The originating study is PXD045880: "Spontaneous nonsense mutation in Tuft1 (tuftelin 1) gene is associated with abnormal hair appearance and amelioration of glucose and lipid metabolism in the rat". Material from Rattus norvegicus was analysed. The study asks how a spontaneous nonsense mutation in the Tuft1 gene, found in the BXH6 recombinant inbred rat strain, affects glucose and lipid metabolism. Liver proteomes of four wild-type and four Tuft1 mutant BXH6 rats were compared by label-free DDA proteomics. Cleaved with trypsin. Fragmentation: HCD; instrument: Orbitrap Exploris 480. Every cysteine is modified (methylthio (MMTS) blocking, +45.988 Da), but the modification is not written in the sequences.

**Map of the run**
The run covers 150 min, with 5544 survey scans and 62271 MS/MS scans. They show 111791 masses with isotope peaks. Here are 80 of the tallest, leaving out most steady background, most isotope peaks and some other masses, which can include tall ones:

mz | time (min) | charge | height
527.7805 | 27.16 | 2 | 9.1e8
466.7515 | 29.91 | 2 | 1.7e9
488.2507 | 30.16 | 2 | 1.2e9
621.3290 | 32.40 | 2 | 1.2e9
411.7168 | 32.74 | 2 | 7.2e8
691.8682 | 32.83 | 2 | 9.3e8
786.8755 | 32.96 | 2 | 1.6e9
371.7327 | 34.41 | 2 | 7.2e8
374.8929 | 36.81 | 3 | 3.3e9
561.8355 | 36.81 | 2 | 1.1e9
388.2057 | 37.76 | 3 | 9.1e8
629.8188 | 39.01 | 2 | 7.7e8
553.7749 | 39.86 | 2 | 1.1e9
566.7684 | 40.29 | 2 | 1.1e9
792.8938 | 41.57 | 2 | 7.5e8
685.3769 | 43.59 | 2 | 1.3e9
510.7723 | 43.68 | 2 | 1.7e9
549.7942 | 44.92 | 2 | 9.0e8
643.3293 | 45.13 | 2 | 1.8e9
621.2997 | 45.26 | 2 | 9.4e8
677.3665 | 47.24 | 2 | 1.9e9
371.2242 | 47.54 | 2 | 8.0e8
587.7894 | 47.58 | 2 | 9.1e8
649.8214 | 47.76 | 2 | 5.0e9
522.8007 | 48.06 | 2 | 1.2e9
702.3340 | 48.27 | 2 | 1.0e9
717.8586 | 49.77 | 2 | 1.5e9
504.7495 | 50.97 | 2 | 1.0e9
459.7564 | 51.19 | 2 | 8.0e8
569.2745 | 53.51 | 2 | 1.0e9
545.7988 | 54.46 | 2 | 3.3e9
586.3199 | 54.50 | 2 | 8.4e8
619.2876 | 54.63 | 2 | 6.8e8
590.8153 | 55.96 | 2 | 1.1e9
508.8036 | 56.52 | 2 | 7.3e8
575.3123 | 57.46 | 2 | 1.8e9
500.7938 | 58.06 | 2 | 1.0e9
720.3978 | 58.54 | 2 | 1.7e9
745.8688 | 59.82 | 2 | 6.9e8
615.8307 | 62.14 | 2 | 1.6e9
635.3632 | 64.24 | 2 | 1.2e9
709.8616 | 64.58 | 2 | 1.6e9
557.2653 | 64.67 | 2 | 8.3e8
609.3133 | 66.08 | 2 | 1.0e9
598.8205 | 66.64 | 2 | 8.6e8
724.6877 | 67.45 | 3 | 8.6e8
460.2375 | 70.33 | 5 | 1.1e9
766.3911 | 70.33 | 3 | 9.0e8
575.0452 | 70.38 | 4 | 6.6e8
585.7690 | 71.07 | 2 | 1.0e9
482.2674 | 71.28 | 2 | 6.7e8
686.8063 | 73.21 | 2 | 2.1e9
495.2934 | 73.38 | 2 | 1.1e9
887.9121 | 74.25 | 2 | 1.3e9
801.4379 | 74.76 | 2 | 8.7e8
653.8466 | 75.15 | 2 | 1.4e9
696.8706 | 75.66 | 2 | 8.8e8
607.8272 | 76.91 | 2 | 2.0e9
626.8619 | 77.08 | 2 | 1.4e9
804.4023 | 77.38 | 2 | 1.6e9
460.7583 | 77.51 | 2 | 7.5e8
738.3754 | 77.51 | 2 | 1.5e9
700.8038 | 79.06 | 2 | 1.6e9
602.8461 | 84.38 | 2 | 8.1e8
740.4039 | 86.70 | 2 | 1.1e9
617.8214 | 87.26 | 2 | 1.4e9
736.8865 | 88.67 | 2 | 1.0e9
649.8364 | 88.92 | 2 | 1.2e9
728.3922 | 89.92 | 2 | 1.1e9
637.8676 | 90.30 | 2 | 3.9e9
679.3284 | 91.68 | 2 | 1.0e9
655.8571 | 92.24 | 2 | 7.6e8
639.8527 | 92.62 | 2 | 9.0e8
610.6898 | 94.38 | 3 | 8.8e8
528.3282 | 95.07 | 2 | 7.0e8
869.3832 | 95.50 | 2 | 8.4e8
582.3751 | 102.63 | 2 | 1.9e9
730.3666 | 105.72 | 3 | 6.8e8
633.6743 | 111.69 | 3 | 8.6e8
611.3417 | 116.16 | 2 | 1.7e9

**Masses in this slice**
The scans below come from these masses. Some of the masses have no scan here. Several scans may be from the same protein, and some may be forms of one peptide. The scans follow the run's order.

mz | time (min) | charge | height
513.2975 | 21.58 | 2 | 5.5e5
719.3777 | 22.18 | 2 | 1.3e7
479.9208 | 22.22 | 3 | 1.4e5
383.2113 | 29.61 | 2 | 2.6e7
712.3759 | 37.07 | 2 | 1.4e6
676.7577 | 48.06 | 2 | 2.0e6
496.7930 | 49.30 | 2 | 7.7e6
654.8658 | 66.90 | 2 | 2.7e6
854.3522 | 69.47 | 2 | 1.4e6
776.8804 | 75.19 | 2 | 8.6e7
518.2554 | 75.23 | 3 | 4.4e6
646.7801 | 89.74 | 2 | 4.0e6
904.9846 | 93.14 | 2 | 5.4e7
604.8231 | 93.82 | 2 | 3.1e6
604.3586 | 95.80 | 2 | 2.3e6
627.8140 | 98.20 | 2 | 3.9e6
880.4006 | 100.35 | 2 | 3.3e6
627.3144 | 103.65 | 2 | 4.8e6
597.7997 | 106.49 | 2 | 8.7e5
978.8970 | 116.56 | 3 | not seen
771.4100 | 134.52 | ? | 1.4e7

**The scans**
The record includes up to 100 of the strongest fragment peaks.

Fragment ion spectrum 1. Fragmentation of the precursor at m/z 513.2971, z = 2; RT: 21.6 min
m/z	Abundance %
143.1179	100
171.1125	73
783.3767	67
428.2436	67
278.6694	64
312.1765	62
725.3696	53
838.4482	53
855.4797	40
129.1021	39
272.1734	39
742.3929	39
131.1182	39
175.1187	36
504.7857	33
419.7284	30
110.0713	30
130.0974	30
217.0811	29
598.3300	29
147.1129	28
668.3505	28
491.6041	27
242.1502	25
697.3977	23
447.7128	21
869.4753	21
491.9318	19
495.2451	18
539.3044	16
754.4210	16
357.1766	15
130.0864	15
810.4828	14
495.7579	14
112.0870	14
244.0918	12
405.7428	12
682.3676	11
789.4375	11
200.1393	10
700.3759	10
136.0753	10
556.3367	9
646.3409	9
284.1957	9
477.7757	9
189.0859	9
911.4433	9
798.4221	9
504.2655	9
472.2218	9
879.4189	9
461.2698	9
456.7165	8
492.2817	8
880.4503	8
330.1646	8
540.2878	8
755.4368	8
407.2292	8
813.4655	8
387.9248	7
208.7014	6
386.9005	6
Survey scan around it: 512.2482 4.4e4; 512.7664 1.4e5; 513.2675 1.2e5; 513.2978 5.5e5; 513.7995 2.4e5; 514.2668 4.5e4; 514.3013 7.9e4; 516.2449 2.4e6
Sequences that fit: {"AVLGEQRPR": 0.99}
From: Ribosome quality control complex subunit TCF25 (Tcf25, A0A8I6ASZ5)
Labelled peaks: 175.1187 (y1) | 272.1734 (y2) | 556.3367 (y4) | 278.6694 (y4^2) | 742.3929 (y6) | 855.4797 (y7) | 428.2436 (y7^2) | 477.7757 (y8^2) | 171.1125 (b2) | 284.1957 (b3) | 598.3300 (b6) | 754.4210 (b7) | 539.3044 (y4-NH3) | 668.3505 (y5-NH3) | 725.3696 (y6-NH3) | 838.4482 (y7-NH3) | 419.7284 (y7-NH3^2) | 143.1179 (a2) | 504.7857 (precursor-NH3^2) | 112.0870 (imm(R-NH3))

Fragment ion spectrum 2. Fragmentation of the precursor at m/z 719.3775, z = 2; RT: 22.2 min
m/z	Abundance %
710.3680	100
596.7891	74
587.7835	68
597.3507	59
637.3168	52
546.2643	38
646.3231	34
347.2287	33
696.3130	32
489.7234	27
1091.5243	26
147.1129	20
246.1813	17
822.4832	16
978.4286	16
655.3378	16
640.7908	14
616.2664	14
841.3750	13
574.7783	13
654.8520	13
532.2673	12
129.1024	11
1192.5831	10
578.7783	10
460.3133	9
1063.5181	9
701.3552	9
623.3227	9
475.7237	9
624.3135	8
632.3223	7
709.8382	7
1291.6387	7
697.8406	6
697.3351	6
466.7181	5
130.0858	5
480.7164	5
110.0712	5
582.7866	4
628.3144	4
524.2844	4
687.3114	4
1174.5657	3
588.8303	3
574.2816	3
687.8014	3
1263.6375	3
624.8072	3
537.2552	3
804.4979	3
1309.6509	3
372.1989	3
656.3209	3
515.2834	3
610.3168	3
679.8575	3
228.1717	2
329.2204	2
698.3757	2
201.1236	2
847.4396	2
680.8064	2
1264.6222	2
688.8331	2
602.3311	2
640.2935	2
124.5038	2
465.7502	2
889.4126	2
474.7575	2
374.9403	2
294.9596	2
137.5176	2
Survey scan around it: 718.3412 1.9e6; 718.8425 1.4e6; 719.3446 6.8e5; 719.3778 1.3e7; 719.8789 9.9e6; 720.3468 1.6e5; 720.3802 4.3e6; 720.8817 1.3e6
Sequences that fit: {"EDSQRPGAHLTVK": 0.99}
From: Heterogeneous nuclear ribonucleoprotein A1 (Hnrnpa1, P04256)
Labelled peaks: 147.1129 (y1) | 246.1813 (y2) | 347.2287 (y3) | 460.3133 (y4) | 822.4832 (y8) | 654.8520 (y12^2) | 616.2664 (b5) | 841.3750 (b8) | 489.7234 (b9^2) | 1091.5243 (b10) | 546.2643 (b10^2) | 596.7891 (b11^2) | 1291.6387 (b12) | 646.3231 (b12^2) | 129.1024 (y1-H2O) | 130.0858 (y1-NH3) | 228.1717 (y2-H2O) | 329.2204 (y3-H2O) | 588.8303 (y11-NH3^2) | 480.7164 (b9-H2O^2) | 537.2552 (b10-H2O^2) | 1174.5657 (b11-H2O) | 587.7835 (b11-H2O^2) | 637.3168 (b12-H2O^2) | 1263.6375 (a12) | 710.3680 (precursor-H2O^2) | 201.1236 (int TV) | 372.1989 (int SQR) | 110.0712 (imm(H))

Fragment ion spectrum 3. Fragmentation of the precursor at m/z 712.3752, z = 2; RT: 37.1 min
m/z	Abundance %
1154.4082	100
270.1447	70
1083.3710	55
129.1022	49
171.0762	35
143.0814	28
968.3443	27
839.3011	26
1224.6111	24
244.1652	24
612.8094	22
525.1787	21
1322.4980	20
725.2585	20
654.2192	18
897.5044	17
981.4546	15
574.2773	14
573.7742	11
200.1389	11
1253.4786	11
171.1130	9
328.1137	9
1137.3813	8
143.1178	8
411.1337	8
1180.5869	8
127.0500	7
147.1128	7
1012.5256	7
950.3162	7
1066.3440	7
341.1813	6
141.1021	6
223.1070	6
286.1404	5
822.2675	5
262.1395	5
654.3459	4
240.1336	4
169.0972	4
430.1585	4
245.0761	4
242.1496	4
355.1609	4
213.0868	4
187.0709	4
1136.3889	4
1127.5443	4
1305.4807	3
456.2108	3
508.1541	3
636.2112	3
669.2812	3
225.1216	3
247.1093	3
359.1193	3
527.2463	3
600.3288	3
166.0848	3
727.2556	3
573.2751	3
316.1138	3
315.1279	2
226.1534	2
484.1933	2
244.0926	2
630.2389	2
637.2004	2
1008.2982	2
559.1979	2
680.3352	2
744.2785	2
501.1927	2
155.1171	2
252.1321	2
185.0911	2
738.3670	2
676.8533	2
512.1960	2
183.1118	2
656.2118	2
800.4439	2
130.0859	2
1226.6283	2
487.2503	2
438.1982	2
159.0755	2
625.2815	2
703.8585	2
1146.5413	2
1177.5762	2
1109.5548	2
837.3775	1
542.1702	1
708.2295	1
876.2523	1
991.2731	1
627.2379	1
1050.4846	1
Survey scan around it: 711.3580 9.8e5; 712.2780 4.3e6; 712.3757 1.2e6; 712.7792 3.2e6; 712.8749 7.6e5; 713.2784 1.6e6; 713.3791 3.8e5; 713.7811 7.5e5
Sequences that fit: {"AKPDDPSLLQDPK": 0.99}
From: Aldo-keto reductase family 1 member B10 (Akr1b10, G3V786)
Labelled peaks: 147.1128 (y1) | 244.1652 (y2) | 487.2503 (y4) | 600.3288 (y5) | 800.4439 (y7) | 897.5044 (y8) | 1012.5256 (y9) | 1127.5443 (y10) | 1224.6111 (y11) | 612.8094 (y11^2) | 676.8533 (y12^2) | 200.1389 (b2) | 527.2463 (b5) | 1180.5869 (b11) | 129.1022 (y1-H2O) | 130.0859 (y1-NH3) | 226.1534 (y2-H2O) | 341.1813 (y3-H2O) | 1109.5548 (y10-H2O) | 183.1118 (b2-NH3) | 703.8585 (precursor-NH3^2)

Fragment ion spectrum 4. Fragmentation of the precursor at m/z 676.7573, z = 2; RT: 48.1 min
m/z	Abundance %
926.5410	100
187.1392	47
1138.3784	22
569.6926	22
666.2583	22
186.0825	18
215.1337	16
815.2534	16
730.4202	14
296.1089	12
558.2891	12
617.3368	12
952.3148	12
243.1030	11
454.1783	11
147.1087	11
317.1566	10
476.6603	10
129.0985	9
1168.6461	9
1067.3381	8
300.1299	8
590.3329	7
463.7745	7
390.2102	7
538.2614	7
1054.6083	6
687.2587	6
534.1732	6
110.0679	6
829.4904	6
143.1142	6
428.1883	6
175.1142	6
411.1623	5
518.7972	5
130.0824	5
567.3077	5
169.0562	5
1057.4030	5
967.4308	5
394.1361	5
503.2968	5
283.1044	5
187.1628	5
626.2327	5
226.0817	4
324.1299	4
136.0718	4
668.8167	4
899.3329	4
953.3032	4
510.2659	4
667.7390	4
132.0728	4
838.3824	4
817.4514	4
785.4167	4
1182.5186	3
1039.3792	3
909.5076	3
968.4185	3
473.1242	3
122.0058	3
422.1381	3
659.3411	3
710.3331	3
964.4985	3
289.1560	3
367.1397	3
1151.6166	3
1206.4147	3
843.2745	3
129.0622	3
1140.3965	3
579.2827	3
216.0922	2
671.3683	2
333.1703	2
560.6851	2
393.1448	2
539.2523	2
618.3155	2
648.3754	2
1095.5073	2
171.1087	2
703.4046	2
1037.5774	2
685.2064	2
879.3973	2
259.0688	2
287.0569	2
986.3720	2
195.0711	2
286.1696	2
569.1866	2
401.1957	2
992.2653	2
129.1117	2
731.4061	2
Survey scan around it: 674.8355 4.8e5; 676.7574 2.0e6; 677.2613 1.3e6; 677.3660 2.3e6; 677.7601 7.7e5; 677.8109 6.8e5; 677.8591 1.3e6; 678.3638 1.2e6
Sequences that fit: {"TIADHCPDSACK": 0.99}
From: Catenin alpha-1 (Ctnna1, Q5U302)
Labelled peaks: 296.1089 (y2) | 454.1783 (y4) | 666.2583 (y6) | 815.2534 (y7) | 952.3148 (y8) | 476.6603 (y8^2) | 1067.3381 (y9) | 534.1732 (y9^2) | 1138.3784 (y10) | 569.6926 (y10^2) | 626.2327 (y11^2) | 538.2614 (b5) | 687.2587 (b6) | 899.3329 (b8) | 986.3720 (b9) | 1057.4030 (b10) | 560.6851 (y10-H2O^2) | 510.2659 (a5) | 324.1299 (int ADH) | 473.1242 (int ADHC)
Probable co-eluting peptide: GQNQPVLNITNR/2 at m/z 677.37, with 300.1299 (b3) | 390.2102 (y3) | 428.1883 (b4) | 503.2968 (y4) | 617.3368 (y5) | 730.4202 (y6) | 829.4904 (y7) | 926.5410 (y8) | 1168.6461 (y10)

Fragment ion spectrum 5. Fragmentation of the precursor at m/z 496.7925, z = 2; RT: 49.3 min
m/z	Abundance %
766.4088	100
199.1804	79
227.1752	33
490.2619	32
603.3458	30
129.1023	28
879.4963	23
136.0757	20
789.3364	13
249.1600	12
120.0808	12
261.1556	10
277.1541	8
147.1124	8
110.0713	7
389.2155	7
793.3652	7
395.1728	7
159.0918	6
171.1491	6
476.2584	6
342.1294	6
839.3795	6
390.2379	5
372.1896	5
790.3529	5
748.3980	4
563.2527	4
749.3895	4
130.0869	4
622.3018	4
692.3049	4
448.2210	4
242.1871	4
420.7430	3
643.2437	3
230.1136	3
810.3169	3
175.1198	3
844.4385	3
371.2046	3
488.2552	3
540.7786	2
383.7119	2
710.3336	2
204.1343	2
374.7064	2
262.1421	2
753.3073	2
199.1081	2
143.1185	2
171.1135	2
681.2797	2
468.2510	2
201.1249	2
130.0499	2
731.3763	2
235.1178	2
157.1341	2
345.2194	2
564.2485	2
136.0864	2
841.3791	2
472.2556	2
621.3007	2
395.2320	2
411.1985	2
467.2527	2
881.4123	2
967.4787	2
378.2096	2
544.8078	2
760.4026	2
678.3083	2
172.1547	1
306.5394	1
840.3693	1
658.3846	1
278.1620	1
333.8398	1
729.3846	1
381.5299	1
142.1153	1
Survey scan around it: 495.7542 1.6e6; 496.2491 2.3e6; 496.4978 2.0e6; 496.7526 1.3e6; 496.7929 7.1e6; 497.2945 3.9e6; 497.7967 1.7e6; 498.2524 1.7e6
Sequences that fit: {"ILYLTQGGK": 0.99}
From: Cd68 molecule (Cd68, F7F2B3)
Labelled peaks: 147.1124 (y1) | 204.1343 (y2) | 261.1556 (y3) | 389.2155 (y4) | 490.2619 (y5) | 603.3458 (y6) | 766.4088 (y7) | 383.7119 (y7^2) | 879.4963 (y8) | 227.1752 (b2) | 390.2379 (b3) | 129.1023 (y1-H2O) | 130.0869 (y1-NH3) | 371.2046 (y4-H2O) | 372.1896 (y4-NH3) | 472.2556 (y5-H2O) | 748.3980 (y7-H2O) | 749.3895 (y7-NH3) | 374.7064 (y7-H2O^2) | 199.1804 (a2) | 230.1136 (int TQ) | 249.1600 (int LY-CO) | 277.1541 (int LY) | 136.0757 (imm(Y))

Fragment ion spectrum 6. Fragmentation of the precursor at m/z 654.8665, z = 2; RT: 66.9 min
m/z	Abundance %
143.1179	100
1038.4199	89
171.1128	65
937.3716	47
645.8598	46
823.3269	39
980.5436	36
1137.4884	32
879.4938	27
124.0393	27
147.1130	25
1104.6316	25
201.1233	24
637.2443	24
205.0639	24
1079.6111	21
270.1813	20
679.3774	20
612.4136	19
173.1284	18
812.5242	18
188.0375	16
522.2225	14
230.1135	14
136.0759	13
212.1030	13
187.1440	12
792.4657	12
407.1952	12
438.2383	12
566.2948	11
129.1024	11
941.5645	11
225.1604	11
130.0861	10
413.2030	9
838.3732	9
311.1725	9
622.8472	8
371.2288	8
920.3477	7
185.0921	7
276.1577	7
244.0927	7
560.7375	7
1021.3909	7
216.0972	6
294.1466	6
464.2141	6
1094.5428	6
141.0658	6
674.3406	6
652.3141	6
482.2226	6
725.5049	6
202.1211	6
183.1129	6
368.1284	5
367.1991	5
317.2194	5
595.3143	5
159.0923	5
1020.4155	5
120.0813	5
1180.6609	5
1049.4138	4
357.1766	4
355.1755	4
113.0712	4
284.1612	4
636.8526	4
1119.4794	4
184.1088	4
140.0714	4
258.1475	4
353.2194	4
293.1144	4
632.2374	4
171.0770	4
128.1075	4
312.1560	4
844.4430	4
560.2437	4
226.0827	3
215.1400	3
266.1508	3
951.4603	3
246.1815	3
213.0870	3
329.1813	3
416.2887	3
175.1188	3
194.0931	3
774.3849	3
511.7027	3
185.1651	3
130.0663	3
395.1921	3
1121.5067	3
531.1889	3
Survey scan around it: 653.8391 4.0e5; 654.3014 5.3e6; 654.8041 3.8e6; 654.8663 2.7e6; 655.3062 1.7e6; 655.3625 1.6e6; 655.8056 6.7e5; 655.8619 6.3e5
Sequences that fit: {"QTVTSLLQAGYK": 0.99}
From: Prothrombin (F2, P18292)
Labelled peaks: 147.1130 (y1) | 367.1991 (y3) | 438.2383 (y4) | 566.2948 (y5) | 679.3774 (y6) | 792.4657 (y7) | 879.4938 (y8) | 980.5436 (y9) | 1079.6111 (y10) | 1180.6609 (y11) | 230.1135 (b2) | 329.1813 (b3) | 129.1024 (y1-H2O) | 130.0861 (y1-NH3) | 212.1030 (b2-H2O) | 213.0870 (b2-NH3) | 311.1725 (b3-H2O) | 312.1560 (b3-NH3) | 413.2030 (b4-NH3) | 202.1211 (a2) | 645.8598 (precursor-H2O^2) | 136.0759 (imm(Y))

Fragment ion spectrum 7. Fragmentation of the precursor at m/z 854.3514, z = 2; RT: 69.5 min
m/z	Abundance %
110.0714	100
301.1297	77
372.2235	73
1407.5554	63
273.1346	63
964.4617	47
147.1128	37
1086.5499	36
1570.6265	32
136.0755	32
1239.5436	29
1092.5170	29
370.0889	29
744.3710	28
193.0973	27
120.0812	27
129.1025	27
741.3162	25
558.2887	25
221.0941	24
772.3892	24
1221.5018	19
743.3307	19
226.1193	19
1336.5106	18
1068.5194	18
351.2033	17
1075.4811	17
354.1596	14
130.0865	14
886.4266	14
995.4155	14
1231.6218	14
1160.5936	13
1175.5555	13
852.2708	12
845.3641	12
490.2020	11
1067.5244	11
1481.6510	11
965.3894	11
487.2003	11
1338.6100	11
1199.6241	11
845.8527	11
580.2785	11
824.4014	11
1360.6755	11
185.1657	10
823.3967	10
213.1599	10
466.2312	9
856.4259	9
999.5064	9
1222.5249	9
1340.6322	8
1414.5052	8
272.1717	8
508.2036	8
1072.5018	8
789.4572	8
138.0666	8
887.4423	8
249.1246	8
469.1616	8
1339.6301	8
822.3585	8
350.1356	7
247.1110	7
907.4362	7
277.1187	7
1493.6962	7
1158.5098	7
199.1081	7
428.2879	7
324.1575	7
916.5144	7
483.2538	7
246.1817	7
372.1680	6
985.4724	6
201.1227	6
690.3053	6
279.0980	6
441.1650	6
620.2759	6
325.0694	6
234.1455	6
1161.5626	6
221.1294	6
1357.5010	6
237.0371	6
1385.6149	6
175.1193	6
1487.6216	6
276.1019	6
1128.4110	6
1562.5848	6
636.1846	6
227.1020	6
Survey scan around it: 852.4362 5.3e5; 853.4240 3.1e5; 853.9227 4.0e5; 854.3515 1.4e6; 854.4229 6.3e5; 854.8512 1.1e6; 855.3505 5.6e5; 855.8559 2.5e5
Sequences that fit: {"HYADCSEIYNDGFK": 0.90}
From: Fibrinogen-like protein 1 (Fgl1, Q5M8C6)
Labelled peaks: 147.1128 (y1) | 351.2033 (y3) | 466.2312 (y4) | 580.2785 (y5) | 743.3307 (y6) | 856.4259 (y7) | 985.4724 (y8) | 1072.5018 (y9) | 1221.5018 (y10) | 1336.5106 (y11) | 1407.5554 (y12) | 1570.6265 (y13) | 301.1297 (b2) | 372.1680 (b3) | 487.2003 (b4) | 636.1846 (b5) | 852.2708 (b7) | 1128.4110 (b9) | 1357.5010 (b11) | 1414.5052 (b12) | 129.1025 (y1-H2O) | 130.0865 (y1-NH3) | 354.1596 (b3-H2O) | 273.1346 (a2) | 350.1356 (int YAD) | 110.0714 (imm(H)) | 120.0812 (imm(F)) | 136.0755 (imm(Y))

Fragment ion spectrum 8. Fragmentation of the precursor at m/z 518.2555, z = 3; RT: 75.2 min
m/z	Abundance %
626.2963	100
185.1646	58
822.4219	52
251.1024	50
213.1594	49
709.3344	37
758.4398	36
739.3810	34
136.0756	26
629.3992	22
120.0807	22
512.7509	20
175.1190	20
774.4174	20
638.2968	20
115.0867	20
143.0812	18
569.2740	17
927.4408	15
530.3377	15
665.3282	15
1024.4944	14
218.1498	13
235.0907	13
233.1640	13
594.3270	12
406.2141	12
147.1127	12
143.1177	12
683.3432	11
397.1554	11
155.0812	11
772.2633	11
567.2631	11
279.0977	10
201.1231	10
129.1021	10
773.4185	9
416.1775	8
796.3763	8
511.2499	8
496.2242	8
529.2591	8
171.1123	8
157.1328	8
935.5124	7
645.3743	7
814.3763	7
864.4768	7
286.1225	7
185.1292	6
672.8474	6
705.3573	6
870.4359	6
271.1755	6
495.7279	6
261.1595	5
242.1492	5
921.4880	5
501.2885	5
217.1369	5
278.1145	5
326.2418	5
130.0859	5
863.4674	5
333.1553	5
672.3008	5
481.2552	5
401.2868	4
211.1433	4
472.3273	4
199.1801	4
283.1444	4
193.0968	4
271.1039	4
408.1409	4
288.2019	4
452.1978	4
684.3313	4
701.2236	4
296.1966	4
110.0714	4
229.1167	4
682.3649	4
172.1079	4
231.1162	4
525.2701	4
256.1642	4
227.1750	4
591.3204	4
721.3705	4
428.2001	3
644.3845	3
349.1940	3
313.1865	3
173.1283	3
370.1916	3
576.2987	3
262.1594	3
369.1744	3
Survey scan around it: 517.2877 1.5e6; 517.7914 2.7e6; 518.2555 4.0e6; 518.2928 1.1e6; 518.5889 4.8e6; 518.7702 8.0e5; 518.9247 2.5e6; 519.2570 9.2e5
Sequences that fit: {"AALDGTPGMIGYGMAK": 0.99}
From: Dihydropteridine reductase (Qdpr, P11348)
Labelled peaks: 147.1127 (y1) | 218.1498 (y2) | 349.1940 (y3) | 406.2141 (y4) | 569.2740 (y5) | 626.2963 (y6) | 739.3810 (y7) | 370.1916 (y7^2) | 927.4408 (y9) | 1024.4944 (y10) | 512.7509 (y10^2) | 143.0812 (b2) | 256.1642 (b3) | 529.2591 (b6) | 814.3763 (b9) | 129.1021 (y1-H2O) | 130.0859 (y1-NH3) | 201.1231 (y2-NH3) | 511.2499 (b6-H2O) | 665.3282 (b8-H2O) | 115.0867 (a2) | 278.1145 (int GYG) | 286.1225 (int PGM) | 136.0756 (imm(Y))
Probable co-eluting peptide: VLLAAAVCTK/2 at m/z 517.79, with 213.1594 (b2) | 326.2418 (b3) | 397.1554 (y3) | 496.2242 (y4) | 567.2631 (y5) | 638.2968 (y6) | 709.3344 (y7) | 822.4219 (y8)

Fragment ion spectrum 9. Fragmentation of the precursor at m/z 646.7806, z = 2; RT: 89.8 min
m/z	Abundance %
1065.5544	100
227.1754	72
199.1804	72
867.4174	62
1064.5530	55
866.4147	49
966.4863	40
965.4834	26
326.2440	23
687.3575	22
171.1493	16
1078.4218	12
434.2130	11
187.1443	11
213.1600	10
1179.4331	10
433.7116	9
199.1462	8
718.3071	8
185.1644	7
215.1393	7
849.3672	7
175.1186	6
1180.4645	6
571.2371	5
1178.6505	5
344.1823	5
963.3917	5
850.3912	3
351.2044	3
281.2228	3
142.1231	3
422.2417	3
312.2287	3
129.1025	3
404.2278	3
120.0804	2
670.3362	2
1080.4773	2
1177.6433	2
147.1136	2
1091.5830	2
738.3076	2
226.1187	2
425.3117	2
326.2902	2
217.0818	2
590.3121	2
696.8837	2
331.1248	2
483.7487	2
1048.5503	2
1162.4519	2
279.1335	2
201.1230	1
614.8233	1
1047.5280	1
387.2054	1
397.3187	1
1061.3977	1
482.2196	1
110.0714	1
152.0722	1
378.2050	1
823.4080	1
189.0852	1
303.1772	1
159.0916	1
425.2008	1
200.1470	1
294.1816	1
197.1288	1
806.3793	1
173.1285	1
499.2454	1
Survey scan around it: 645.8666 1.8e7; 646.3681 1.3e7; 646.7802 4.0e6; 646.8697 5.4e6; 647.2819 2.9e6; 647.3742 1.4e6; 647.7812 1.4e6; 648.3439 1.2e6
Sequences that fit: {"ITDNMFCAGFK": 0.90}
From: Prothrombin (F2, P18292)
Labelled peaks: 147.1136 (y1) | 294.1816 (y2) | 351.2044 (y3) | 422.2417 (y4) | 571.2371 (y5) | 718.3071 (y6) | 963.3917 (y8) | 1078.4218 (y9) | 215.1393 (b2) | 129.1025 (y1-H2O) | 404.2278 (y4-H2O) | 1061.3977 (y9-NH3) | 1162.4519 (y10-NH3) | 197.1288 (b2-H2O) | 187.1443 (a2) | 120.0804 (imm(F))

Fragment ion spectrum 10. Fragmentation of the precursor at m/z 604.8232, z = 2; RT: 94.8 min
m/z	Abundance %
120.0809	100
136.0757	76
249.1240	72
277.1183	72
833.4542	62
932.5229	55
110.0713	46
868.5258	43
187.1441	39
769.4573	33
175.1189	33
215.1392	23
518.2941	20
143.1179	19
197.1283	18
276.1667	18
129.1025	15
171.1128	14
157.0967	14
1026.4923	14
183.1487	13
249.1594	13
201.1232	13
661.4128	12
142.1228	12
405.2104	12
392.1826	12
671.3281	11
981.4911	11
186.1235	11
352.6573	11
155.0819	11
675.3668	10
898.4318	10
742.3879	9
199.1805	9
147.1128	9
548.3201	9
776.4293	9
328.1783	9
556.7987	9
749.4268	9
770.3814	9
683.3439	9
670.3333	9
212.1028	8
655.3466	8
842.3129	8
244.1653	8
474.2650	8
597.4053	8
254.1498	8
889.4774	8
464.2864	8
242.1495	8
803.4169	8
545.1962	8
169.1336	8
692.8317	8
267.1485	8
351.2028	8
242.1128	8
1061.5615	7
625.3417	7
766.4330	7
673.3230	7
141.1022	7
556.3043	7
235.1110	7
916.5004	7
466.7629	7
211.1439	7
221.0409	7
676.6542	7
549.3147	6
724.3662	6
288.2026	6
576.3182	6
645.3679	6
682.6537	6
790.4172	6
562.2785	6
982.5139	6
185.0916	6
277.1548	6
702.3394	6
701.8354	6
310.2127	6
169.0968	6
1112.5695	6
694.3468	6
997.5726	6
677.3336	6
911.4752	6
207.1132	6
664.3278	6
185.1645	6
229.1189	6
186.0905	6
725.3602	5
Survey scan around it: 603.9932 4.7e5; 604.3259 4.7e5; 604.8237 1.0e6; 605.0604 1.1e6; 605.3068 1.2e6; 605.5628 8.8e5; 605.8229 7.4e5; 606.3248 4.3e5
Sequences that fit: {"FEVGDIM[+15.9949]LIR": 0.99}
From: Purine nucleoside phosphorylase (Pnp, P85973)
Labelled peaks: 175.1189 (y1) | 288.2026 (y2) | 548.3201 (y4) | 661.4128 (y5) | 776.4293 (y6) | 833.4542 (y7) | 932.5229 (y8) | 466.7629 (y8^2) | 1061.5615 (y9) | 277.1183 (b2) | 597.4053 (y5-CH4SO) | 769.4573 (y7-CH4SO) | 868.5258 (y8-CH4SO) | 997.5726 (y9-CH4SO) | 249.1240 (a2) | 120.0809 (imm(F))

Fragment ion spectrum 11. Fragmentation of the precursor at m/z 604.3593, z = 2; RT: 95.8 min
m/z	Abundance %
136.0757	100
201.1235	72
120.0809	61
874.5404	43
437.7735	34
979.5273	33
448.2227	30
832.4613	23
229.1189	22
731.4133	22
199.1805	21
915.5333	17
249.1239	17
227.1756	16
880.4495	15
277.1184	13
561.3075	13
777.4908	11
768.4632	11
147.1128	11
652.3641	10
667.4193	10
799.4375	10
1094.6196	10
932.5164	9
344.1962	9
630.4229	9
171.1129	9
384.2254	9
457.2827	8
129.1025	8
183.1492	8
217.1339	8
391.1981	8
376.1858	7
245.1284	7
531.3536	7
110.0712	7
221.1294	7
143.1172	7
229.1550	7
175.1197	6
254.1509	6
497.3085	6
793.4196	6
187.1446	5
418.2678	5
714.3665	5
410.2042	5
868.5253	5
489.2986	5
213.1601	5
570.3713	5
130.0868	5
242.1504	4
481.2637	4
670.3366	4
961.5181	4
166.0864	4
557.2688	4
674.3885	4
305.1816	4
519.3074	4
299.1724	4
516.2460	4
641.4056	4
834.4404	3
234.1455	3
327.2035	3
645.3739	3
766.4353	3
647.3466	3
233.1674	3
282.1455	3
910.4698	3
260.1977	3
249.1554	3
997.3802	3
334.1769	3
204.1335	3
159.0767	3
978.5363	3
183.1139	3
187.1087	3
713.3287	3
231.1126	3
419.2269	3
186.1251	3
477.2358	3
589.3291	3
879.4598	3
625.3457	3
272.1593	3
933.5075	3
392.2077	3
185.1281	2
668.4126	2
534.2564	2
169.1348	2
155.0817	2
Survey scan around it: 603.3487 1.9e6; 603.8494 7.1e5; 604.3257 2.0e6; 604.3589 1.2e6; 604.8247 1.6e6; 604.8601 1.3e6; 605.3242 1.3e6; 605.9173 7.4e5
Sequences that fit: {"LGYPFVIIASK": 0.99}
From: Probable proline--tRNA ligase, mitochondrial (Pars2, Q5M7W7)
Labelled peaks: 147.1128 (y1) | 234.1455 (y2) | 305.1816 (y3) | 418.2678 (y4) | 531.3536 (y5) | 630.4229 (y6) | 777.4908 (y7) | 874.5404 (y8) | 437.7735 (y8^2) | 519.3074 (y9^2) | 1094.6196 (y10) | 171.1129 (b2) | 334.1769 (b3) | 129.1025 (y1-H2O) | 130.0868 (y1-NH3) | 143.1172 (a2) | 254.1509 (int IAS-H2O) | 272.1593 (int IAS) | 344.1962 (int PFV) | 457.2827 (int PFVI) | 641.4056 (int PFVIIA) | 120.0809 (imm(F)) | 136.0757 (imm(Y))
Probable co-eluting peptide: DIFTGLIGPM[+15.9949]K/2 at m/z 604.33, with 229.1189 (b2) | 376.1858 (b3) | 448.2227 (y4) | 477.2358 (b4) | 534.2564 (b5) | 561.3075 (y5) | 674.3885 (y6) | 731.4133 (y7) | 832.4613 (y8) | 979.5273 (y9)

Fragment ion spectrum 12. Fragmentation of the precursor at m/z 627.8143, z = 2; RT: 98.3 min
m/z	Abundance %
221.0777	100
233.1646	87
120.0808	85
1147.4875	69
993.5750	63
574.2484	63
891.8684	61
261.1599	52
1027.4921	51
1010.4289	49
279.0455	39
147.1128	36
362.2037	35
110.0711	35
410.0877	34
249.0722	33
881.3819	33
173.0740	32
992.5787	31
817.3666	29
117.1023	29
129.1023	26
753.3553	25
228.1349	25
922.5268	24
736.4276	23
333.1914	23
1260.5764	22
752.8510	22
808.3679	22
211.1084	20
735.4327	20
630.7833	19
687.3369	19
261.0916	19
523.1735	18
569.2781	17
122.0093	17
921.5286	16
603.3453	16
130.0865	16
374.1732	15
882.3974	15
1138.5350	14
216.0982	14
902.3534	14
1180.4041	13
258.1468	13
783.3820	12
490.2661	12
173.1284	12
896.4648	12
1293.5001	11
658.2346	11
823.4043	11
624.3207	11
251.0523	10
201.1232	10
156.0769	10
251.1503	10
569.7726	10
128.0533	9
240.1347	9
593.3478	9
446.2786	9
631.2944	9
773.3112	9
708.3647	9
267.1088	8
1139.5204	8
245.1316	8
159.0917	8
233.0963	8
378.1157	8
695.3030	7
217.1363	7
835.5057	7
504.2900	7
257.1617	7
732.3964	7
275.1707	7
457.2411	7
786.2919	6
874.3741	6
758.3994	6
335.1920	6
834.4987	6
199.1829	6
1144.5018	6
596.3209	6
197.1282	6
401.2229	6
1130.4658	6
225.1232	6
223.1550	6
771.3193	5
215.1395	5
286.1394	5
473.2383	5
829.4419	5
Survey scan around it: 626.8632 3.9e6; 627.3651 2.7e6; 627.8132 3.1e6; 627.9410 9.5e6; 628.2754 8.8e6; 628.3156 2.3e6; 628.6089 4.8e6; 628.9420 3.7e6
Sequences that fit: {"VQGFDDFLWK": 0.99}
From: ATP-binding cassette sub-family G member 8 (Abcg8, P58428)
Labelled peaks: 147.1128 (y1) | 333.1914 (y2) | 446.2786 (y3) | 593.3478 (y4) | 708.3647 (y5) | 823.4043 (y6) | 1027.4921 (y8) | 228.1349 (b2) | 129.1023 (y1-H2O) | 130.0865 (y1-NH3) | 1138.5350 (y9-NH3) | 569.2781 (y9-H2O^2) | 569.7726 (y9-NH3^2) | 211.1084 (b2-NH3) | 257.1617 (a3) | 120.0808 (imm(F)) | 159.0917 (imm(W))

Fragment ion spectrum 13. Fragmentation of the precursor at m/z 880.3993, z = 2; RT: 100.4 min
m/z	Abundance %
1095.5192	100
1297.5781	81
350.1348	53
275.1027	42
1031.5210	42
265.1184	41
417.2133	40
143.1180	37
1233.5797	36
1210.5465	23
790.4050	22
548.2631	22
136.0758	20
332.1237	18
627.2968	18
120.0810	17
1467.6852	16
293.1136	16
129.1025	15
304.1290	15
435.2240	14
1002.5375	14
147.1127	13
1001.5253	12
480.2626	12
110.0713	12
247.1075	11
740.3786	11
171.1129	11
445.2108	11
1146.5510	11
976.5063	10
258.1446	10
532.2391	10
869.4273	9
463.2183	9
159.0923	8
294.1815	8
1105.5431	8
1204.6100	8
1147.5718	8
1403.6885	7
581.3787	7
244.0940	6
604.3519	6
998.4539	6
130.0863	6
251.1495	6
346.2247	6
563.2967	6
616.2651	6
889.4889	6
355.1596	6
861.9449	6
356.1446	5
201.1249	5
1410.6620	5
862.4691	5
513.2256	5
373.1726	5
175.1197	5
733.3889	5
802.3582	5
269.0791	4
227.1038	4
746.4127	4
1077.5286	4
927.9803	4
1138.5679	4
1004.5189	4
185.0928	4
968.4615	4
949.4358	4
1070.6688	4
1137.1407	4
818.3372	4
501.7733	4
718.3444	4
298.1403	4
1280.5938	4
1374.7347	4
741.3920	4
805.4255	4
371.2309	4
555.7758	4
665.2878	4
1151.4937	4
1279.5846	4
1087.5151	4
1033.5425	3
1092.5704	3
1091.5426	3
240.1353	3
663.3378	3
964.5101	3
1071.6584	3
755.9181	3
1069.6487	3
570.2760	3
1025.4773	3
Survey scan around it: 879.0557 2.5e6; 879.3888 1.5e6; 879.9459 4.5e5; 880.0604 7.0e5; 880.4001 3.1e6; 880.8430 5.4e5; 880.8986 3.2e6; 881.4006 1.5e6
Sequences that fit: {"EYGISDPEEIM[+15.9949]WFK": 0.99}
From: Peroxisomal acyl-coenzyme A oxidase 1 (Acox1, P07872)
Labelled peaks: 147.1127 (y1) | 294.1815 (y2) | 480.2626 (y3) | 627.2968 (y4) | 740.3786 (y5) | 869.4273 (y6) | 1095.5192 (y8) | 548.2631 (y8^2) | 1210.5465 (y9) | 1297.5781 (y10) | 1410.6620 (y11) | 1467.6852 (y12) | 293.1136 (b2) | 350.1348 (b3) | 463.2183 (b4) | 129.1025 (y1-H2O) | 130.0863 (y1-NH3) | 563.2967 (y4-CH4SO) | 805.4255 (y6-CH4SO) | 1031.5210 (y8-CH4SO) | 1146.5510 (y9-CH4SO) | 1233.5797 (y10-CH4SO) | 1403.6885 (y12-CH4SO) | 275.1027 (b2-H2O) | 332.1237 (b3-H2O) | 445.2108 (b4-H2O) | 532.2391 (b5-H2O) | 265.1184 (a2) | 435.2240 (a4) | 143.1180 (int GI-CO) | 171.1129 (int GI) | 201.1249 (int IS) | 227.1038 (int PE) | 240.1353 (int GIS-H2O) | 258.1446 (int GIS) | 356.1446 (int PEE) | 373.1726 (int GISD) | 616.2651 (int PEEIM[+15.9949]) | 120.0810 (imm(F)) | 136.0758 (imm(Y)) | 159.0923 (imm(W))

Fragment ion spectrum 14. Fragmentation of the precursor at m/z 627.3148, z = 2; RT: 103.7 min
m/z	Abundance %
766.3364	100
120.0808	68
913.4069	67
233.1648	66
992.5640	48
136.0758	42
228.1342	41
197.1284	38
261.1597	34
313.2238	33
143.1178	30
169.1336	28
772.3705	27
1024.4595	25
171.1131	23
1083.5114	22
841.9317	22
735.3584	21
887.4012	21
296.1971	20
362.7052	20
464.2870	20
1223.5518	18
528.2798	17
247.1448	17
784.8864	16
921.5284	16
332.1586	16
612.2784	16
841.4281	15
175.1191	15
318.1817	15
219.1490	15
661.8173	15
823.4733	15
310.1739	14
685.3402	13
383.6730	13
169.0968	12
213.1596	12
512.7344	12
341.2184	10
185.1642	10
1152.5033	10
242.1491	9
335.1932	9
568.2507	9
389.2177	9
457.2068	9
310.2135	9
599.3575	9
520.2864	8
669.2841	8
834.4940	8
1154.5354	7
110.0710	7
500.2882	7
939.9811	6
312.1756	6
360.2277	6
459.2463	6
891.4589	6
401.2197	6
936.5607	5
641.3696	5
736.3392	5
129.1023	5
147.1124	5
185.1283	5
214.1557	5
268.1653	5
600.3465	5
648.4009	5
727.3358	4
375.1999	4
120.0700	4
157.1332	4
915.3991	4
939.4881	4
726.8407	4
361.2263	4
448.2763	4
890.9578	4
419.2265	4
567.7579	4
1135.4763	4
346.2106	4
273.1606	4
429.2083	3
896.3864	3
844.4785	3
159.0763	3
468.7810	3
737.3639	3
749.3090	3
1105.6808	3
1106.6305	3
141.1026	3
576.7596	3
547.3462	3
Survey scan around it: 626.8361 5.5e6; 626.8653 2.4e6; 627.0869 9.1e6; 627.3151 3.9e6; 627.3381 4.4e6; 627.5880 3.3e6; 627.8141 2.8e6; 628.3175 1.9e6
Sequences that fit: {"VAGIFPCPTFR": 0.99}
From: CLPTM1 regulator of GABA type A receptor forward trafficking (Clptm1, A0ABK0M049)
Labelled peaks: 175.1191 (y1) | 520.2864 (y4) | 669.2841 (y5) | 766.3364 (y6) | 383.6730 (y6^2) | 913.4069 (y7) | 457.2068 (y7^2) | 1083.5114 (y9) | 171.1131 (b2) | 228.1342 (b3) | 341.2184 (b4) | 749.3090 (y6-NH3) | 896.3864 (y7-NH3) | 143.1178 (a2) | 313.2238 (a4) | 242.1491 (int AGI) | 318.1817 (int GIF) | 389.2177 (int AGIF) | 120.0808 (imm(F))
Probable co-eluting peptide: FLASVSTVLTSK/2 at m/z 626.86, with 147.1124 (y1) | 261.1597 (b2) | 335.1932 (y3) | 419.2265 (b4) | 448.2763 (y4) | 547.3462 (y5) | 834.4940 (y8) | 921.5284 (y9) | 992.5640 (y10)

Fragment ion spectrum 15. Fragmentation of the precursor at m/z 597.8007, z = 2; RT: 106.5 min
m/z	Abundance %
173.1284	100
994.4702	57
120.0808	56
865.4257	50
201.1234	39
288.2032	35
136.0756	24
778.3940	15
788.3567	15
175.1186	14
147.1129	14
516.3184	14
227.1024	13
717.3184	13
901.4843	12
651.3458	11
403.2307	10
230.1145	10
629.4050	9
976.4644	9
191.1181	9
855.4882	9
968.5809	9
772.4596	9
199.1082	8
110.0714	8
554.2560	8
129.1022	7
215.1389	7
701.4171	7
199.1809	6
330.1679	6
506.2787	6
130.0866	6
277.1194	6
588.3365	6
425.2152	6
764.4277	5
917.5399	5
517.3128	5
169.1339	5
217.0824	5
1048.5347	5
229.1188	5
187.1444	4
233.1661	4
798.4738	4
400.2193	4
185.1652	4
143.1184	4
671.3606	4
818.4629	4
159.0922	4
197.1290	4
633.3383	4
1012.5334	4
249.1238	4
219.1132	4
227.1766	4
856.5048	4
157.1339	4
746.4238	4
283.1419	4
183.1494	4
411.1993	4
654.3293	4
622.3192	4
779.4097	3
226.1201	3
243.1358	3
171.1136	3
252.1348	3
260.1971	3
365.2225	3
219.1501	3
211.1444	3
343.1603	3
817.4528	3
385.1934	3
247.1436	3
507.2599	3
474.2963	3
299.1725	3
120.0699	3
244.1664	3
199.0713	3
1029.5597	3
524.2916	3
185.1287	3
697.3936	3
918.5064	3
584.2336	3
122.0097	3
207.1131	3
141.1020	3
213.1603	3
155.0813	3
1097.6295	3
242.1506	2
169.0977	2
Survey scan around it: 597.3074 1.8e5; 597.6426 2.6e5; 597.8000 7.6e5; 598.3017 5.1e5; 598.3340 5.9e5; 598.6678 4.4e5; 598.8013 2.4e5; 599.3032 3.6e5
Sequences that fit: {"SLESCLLDLR": 0.99}
From: Family with sequence similarity 83, member H (Fam83h, A0A0G2K8J4)
Labelled peaks: 175.1186 (y1) | 288.2032 (y2) | 403.2307 (y3) | 516.3184 (y4) | 629.4050 (y5) | 778.3940 (y6) | 865.4257 (y7) | 994.4702 (y8) | 201.1234 (b2) | 330.1679 (b3) | 976.4644 (y8-H2O) | 173.1284 (a2) | 199.0713 (int ES-H2O) | 199.1809 (int LL-CO) | 215.1389 (int LE-CO) | 217.0824 (int ES) | 227.1766 (int LL) | 229.1188 (int LD) | 243.1358 (int LE)
Probable co-eluting peptide: AFPANGALFLAYEYSR/3 at m/z 597.30, with 219.1132 (b2) | 425.2152 (y3) | 554.2560 (y4) | 717.3184 (y5) | 788.3567 (y6)

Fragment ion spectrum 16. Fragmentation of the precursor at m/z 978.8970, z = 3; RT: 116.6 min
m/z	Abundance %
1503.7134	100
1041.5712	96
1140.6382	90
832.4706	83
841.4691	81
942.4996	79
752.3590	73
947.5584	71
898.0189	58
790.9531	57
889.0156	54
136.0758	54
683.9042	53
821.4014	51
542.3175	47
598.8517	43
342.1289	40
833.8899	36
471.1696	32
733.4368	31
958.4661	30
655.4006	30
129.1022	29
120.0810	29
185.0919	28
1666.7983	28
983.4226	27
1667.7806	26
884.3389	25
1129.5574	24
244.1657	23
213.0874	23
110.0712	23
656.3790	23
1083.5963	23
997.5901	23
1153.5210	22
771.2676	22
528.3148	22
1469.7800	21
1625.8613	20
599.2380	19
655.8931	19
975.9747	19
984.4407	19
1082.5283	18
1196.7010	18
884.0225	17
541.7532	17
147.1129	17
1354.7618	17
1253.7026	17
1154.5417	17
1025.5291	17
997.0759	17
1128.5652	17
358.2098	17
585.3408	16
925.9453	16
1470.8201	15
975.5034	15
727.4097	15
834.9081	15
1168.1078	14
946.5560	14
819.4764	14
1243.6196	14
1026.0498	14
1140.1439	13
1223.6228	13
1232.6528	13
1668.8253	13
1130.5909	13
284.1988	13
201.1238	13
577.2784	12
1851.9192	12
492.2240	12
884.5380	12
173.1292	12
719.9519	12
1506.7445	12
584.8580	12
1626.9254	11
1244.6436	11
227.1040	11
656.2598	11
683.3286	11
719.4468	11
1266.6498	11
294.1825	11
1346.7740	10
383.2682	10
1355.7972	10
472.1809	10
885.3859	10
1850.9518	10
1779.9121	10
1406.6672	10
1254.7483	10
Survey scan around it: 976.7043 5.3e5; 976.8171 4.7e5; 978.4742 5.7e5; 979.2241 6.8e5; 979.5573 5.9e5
Sequences that fit: {"VTFPVRVFHLLGVDTLVVTNAAGGLNPK": 0.99}
From: Purine nucleoside phosphorylase (Pnp, P85973)
Labelled peaks: 147.1129 (y1) | 244.1657 (y2) | 358.2098 (y3) | 528.3148 (y5) | 585.3408 (y6) | 656.3790 (y7) | 727.4097 (y8) | 841.4691 (y9) | 942.4996 (y10) | 1041.5712 (y11) | 1140.6382 (y12) | 1253.7026 (y13) | 1354.7618 (y14) | 1469.7800 (y15) | 1625.8613 (y17) | 201.1238 (b2) | 946.5560 (b8) | 1083.5963 (b9) | 542.3175 (b9^2) | 1196.7010 (b10) | 598.8517 (b10^2) | 655.4006 (b11^2) | 683.9042 (b12^2) | 733.4368 (b13^2) | 790.9531 (b14^2) | 898.0189 (b16^2) | 947.5584 (b17^2) | 997.0759 (b18^2) | 1140.1439 (b21^2) | 129.1022 (y1-H2O) | 832.4706 (b15-H2O^2) | 889.0156 (b16-H2O^2) | 173.1292 (a2) | 284.1988 (int LLG) | 383.2682 (int LLGV) | 110.0712 (imm(H)) | 120.0810 (imm(F))

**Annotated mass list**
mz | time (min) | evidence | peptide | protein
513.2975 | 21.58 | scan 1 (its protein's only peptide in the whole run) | AVLGEQRPR | Tcf25 (rests on one peptide)
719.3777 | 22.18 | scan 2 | EDSQRPGAHLTVK | Hnrnpa1
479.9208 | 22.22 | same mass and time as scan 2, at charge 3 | EDSQRPGAHLTVK | Hnrnpa1
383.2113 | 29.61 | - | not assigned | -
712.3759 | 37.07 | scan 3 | AKPDDPSLLQDPK | Akr1b10
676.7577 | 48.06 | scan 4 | TIADHCPDSACK | Ctnna1
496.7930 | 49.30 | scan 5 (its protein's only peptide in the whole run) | ILYLTQGGK | Cd68 (rests on one peptide)
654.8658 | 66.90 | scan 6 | QTVTSLLQAGYK | F2
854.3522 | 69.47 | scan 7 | HYADCSEIYNDGFK | Fgl1
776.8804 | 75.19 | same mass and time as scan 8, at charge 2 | AALDGTPGMIGYGMAK | Qdpr
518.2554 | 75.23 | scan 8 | AALDGTPGMIGYGMAK | Qdpr
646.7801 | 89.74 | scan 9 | ITDNMFCAGFK | F2
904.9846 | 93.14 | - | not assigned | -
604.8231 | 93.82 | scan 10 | FEVGDIM[+15.9949]LIR | Pnp
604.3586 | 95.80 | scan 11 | LGYPFVIIASK | Pars2
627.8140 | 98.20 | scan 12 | VQGFDDFLWK | Abcg8
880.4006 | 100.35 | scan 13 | EYGISDPEEIM[+15.9949]WFK | Acox1
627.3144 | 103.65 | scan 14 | VAGIFPCPTFR | Clptm1
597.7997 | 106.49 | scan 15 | SLESCLLDLR | Fam83h
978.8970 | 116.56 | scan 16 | VTFPVRVFHLLGVDTLVVTNAAGGLNPK | Pnp
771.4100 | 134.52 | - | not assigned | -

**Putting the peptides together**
- Scans 6 and 9: 2 peptides of Prothrombin (F2, P18292). These scans cover residues 483-494 and 540-550 of its 617 residues.
- Scans 10 and 16: 2 peptides of Purine nucleoside phosphorylase (Pnp, P85973). These scans cover residues 96-133 of its 289 residues.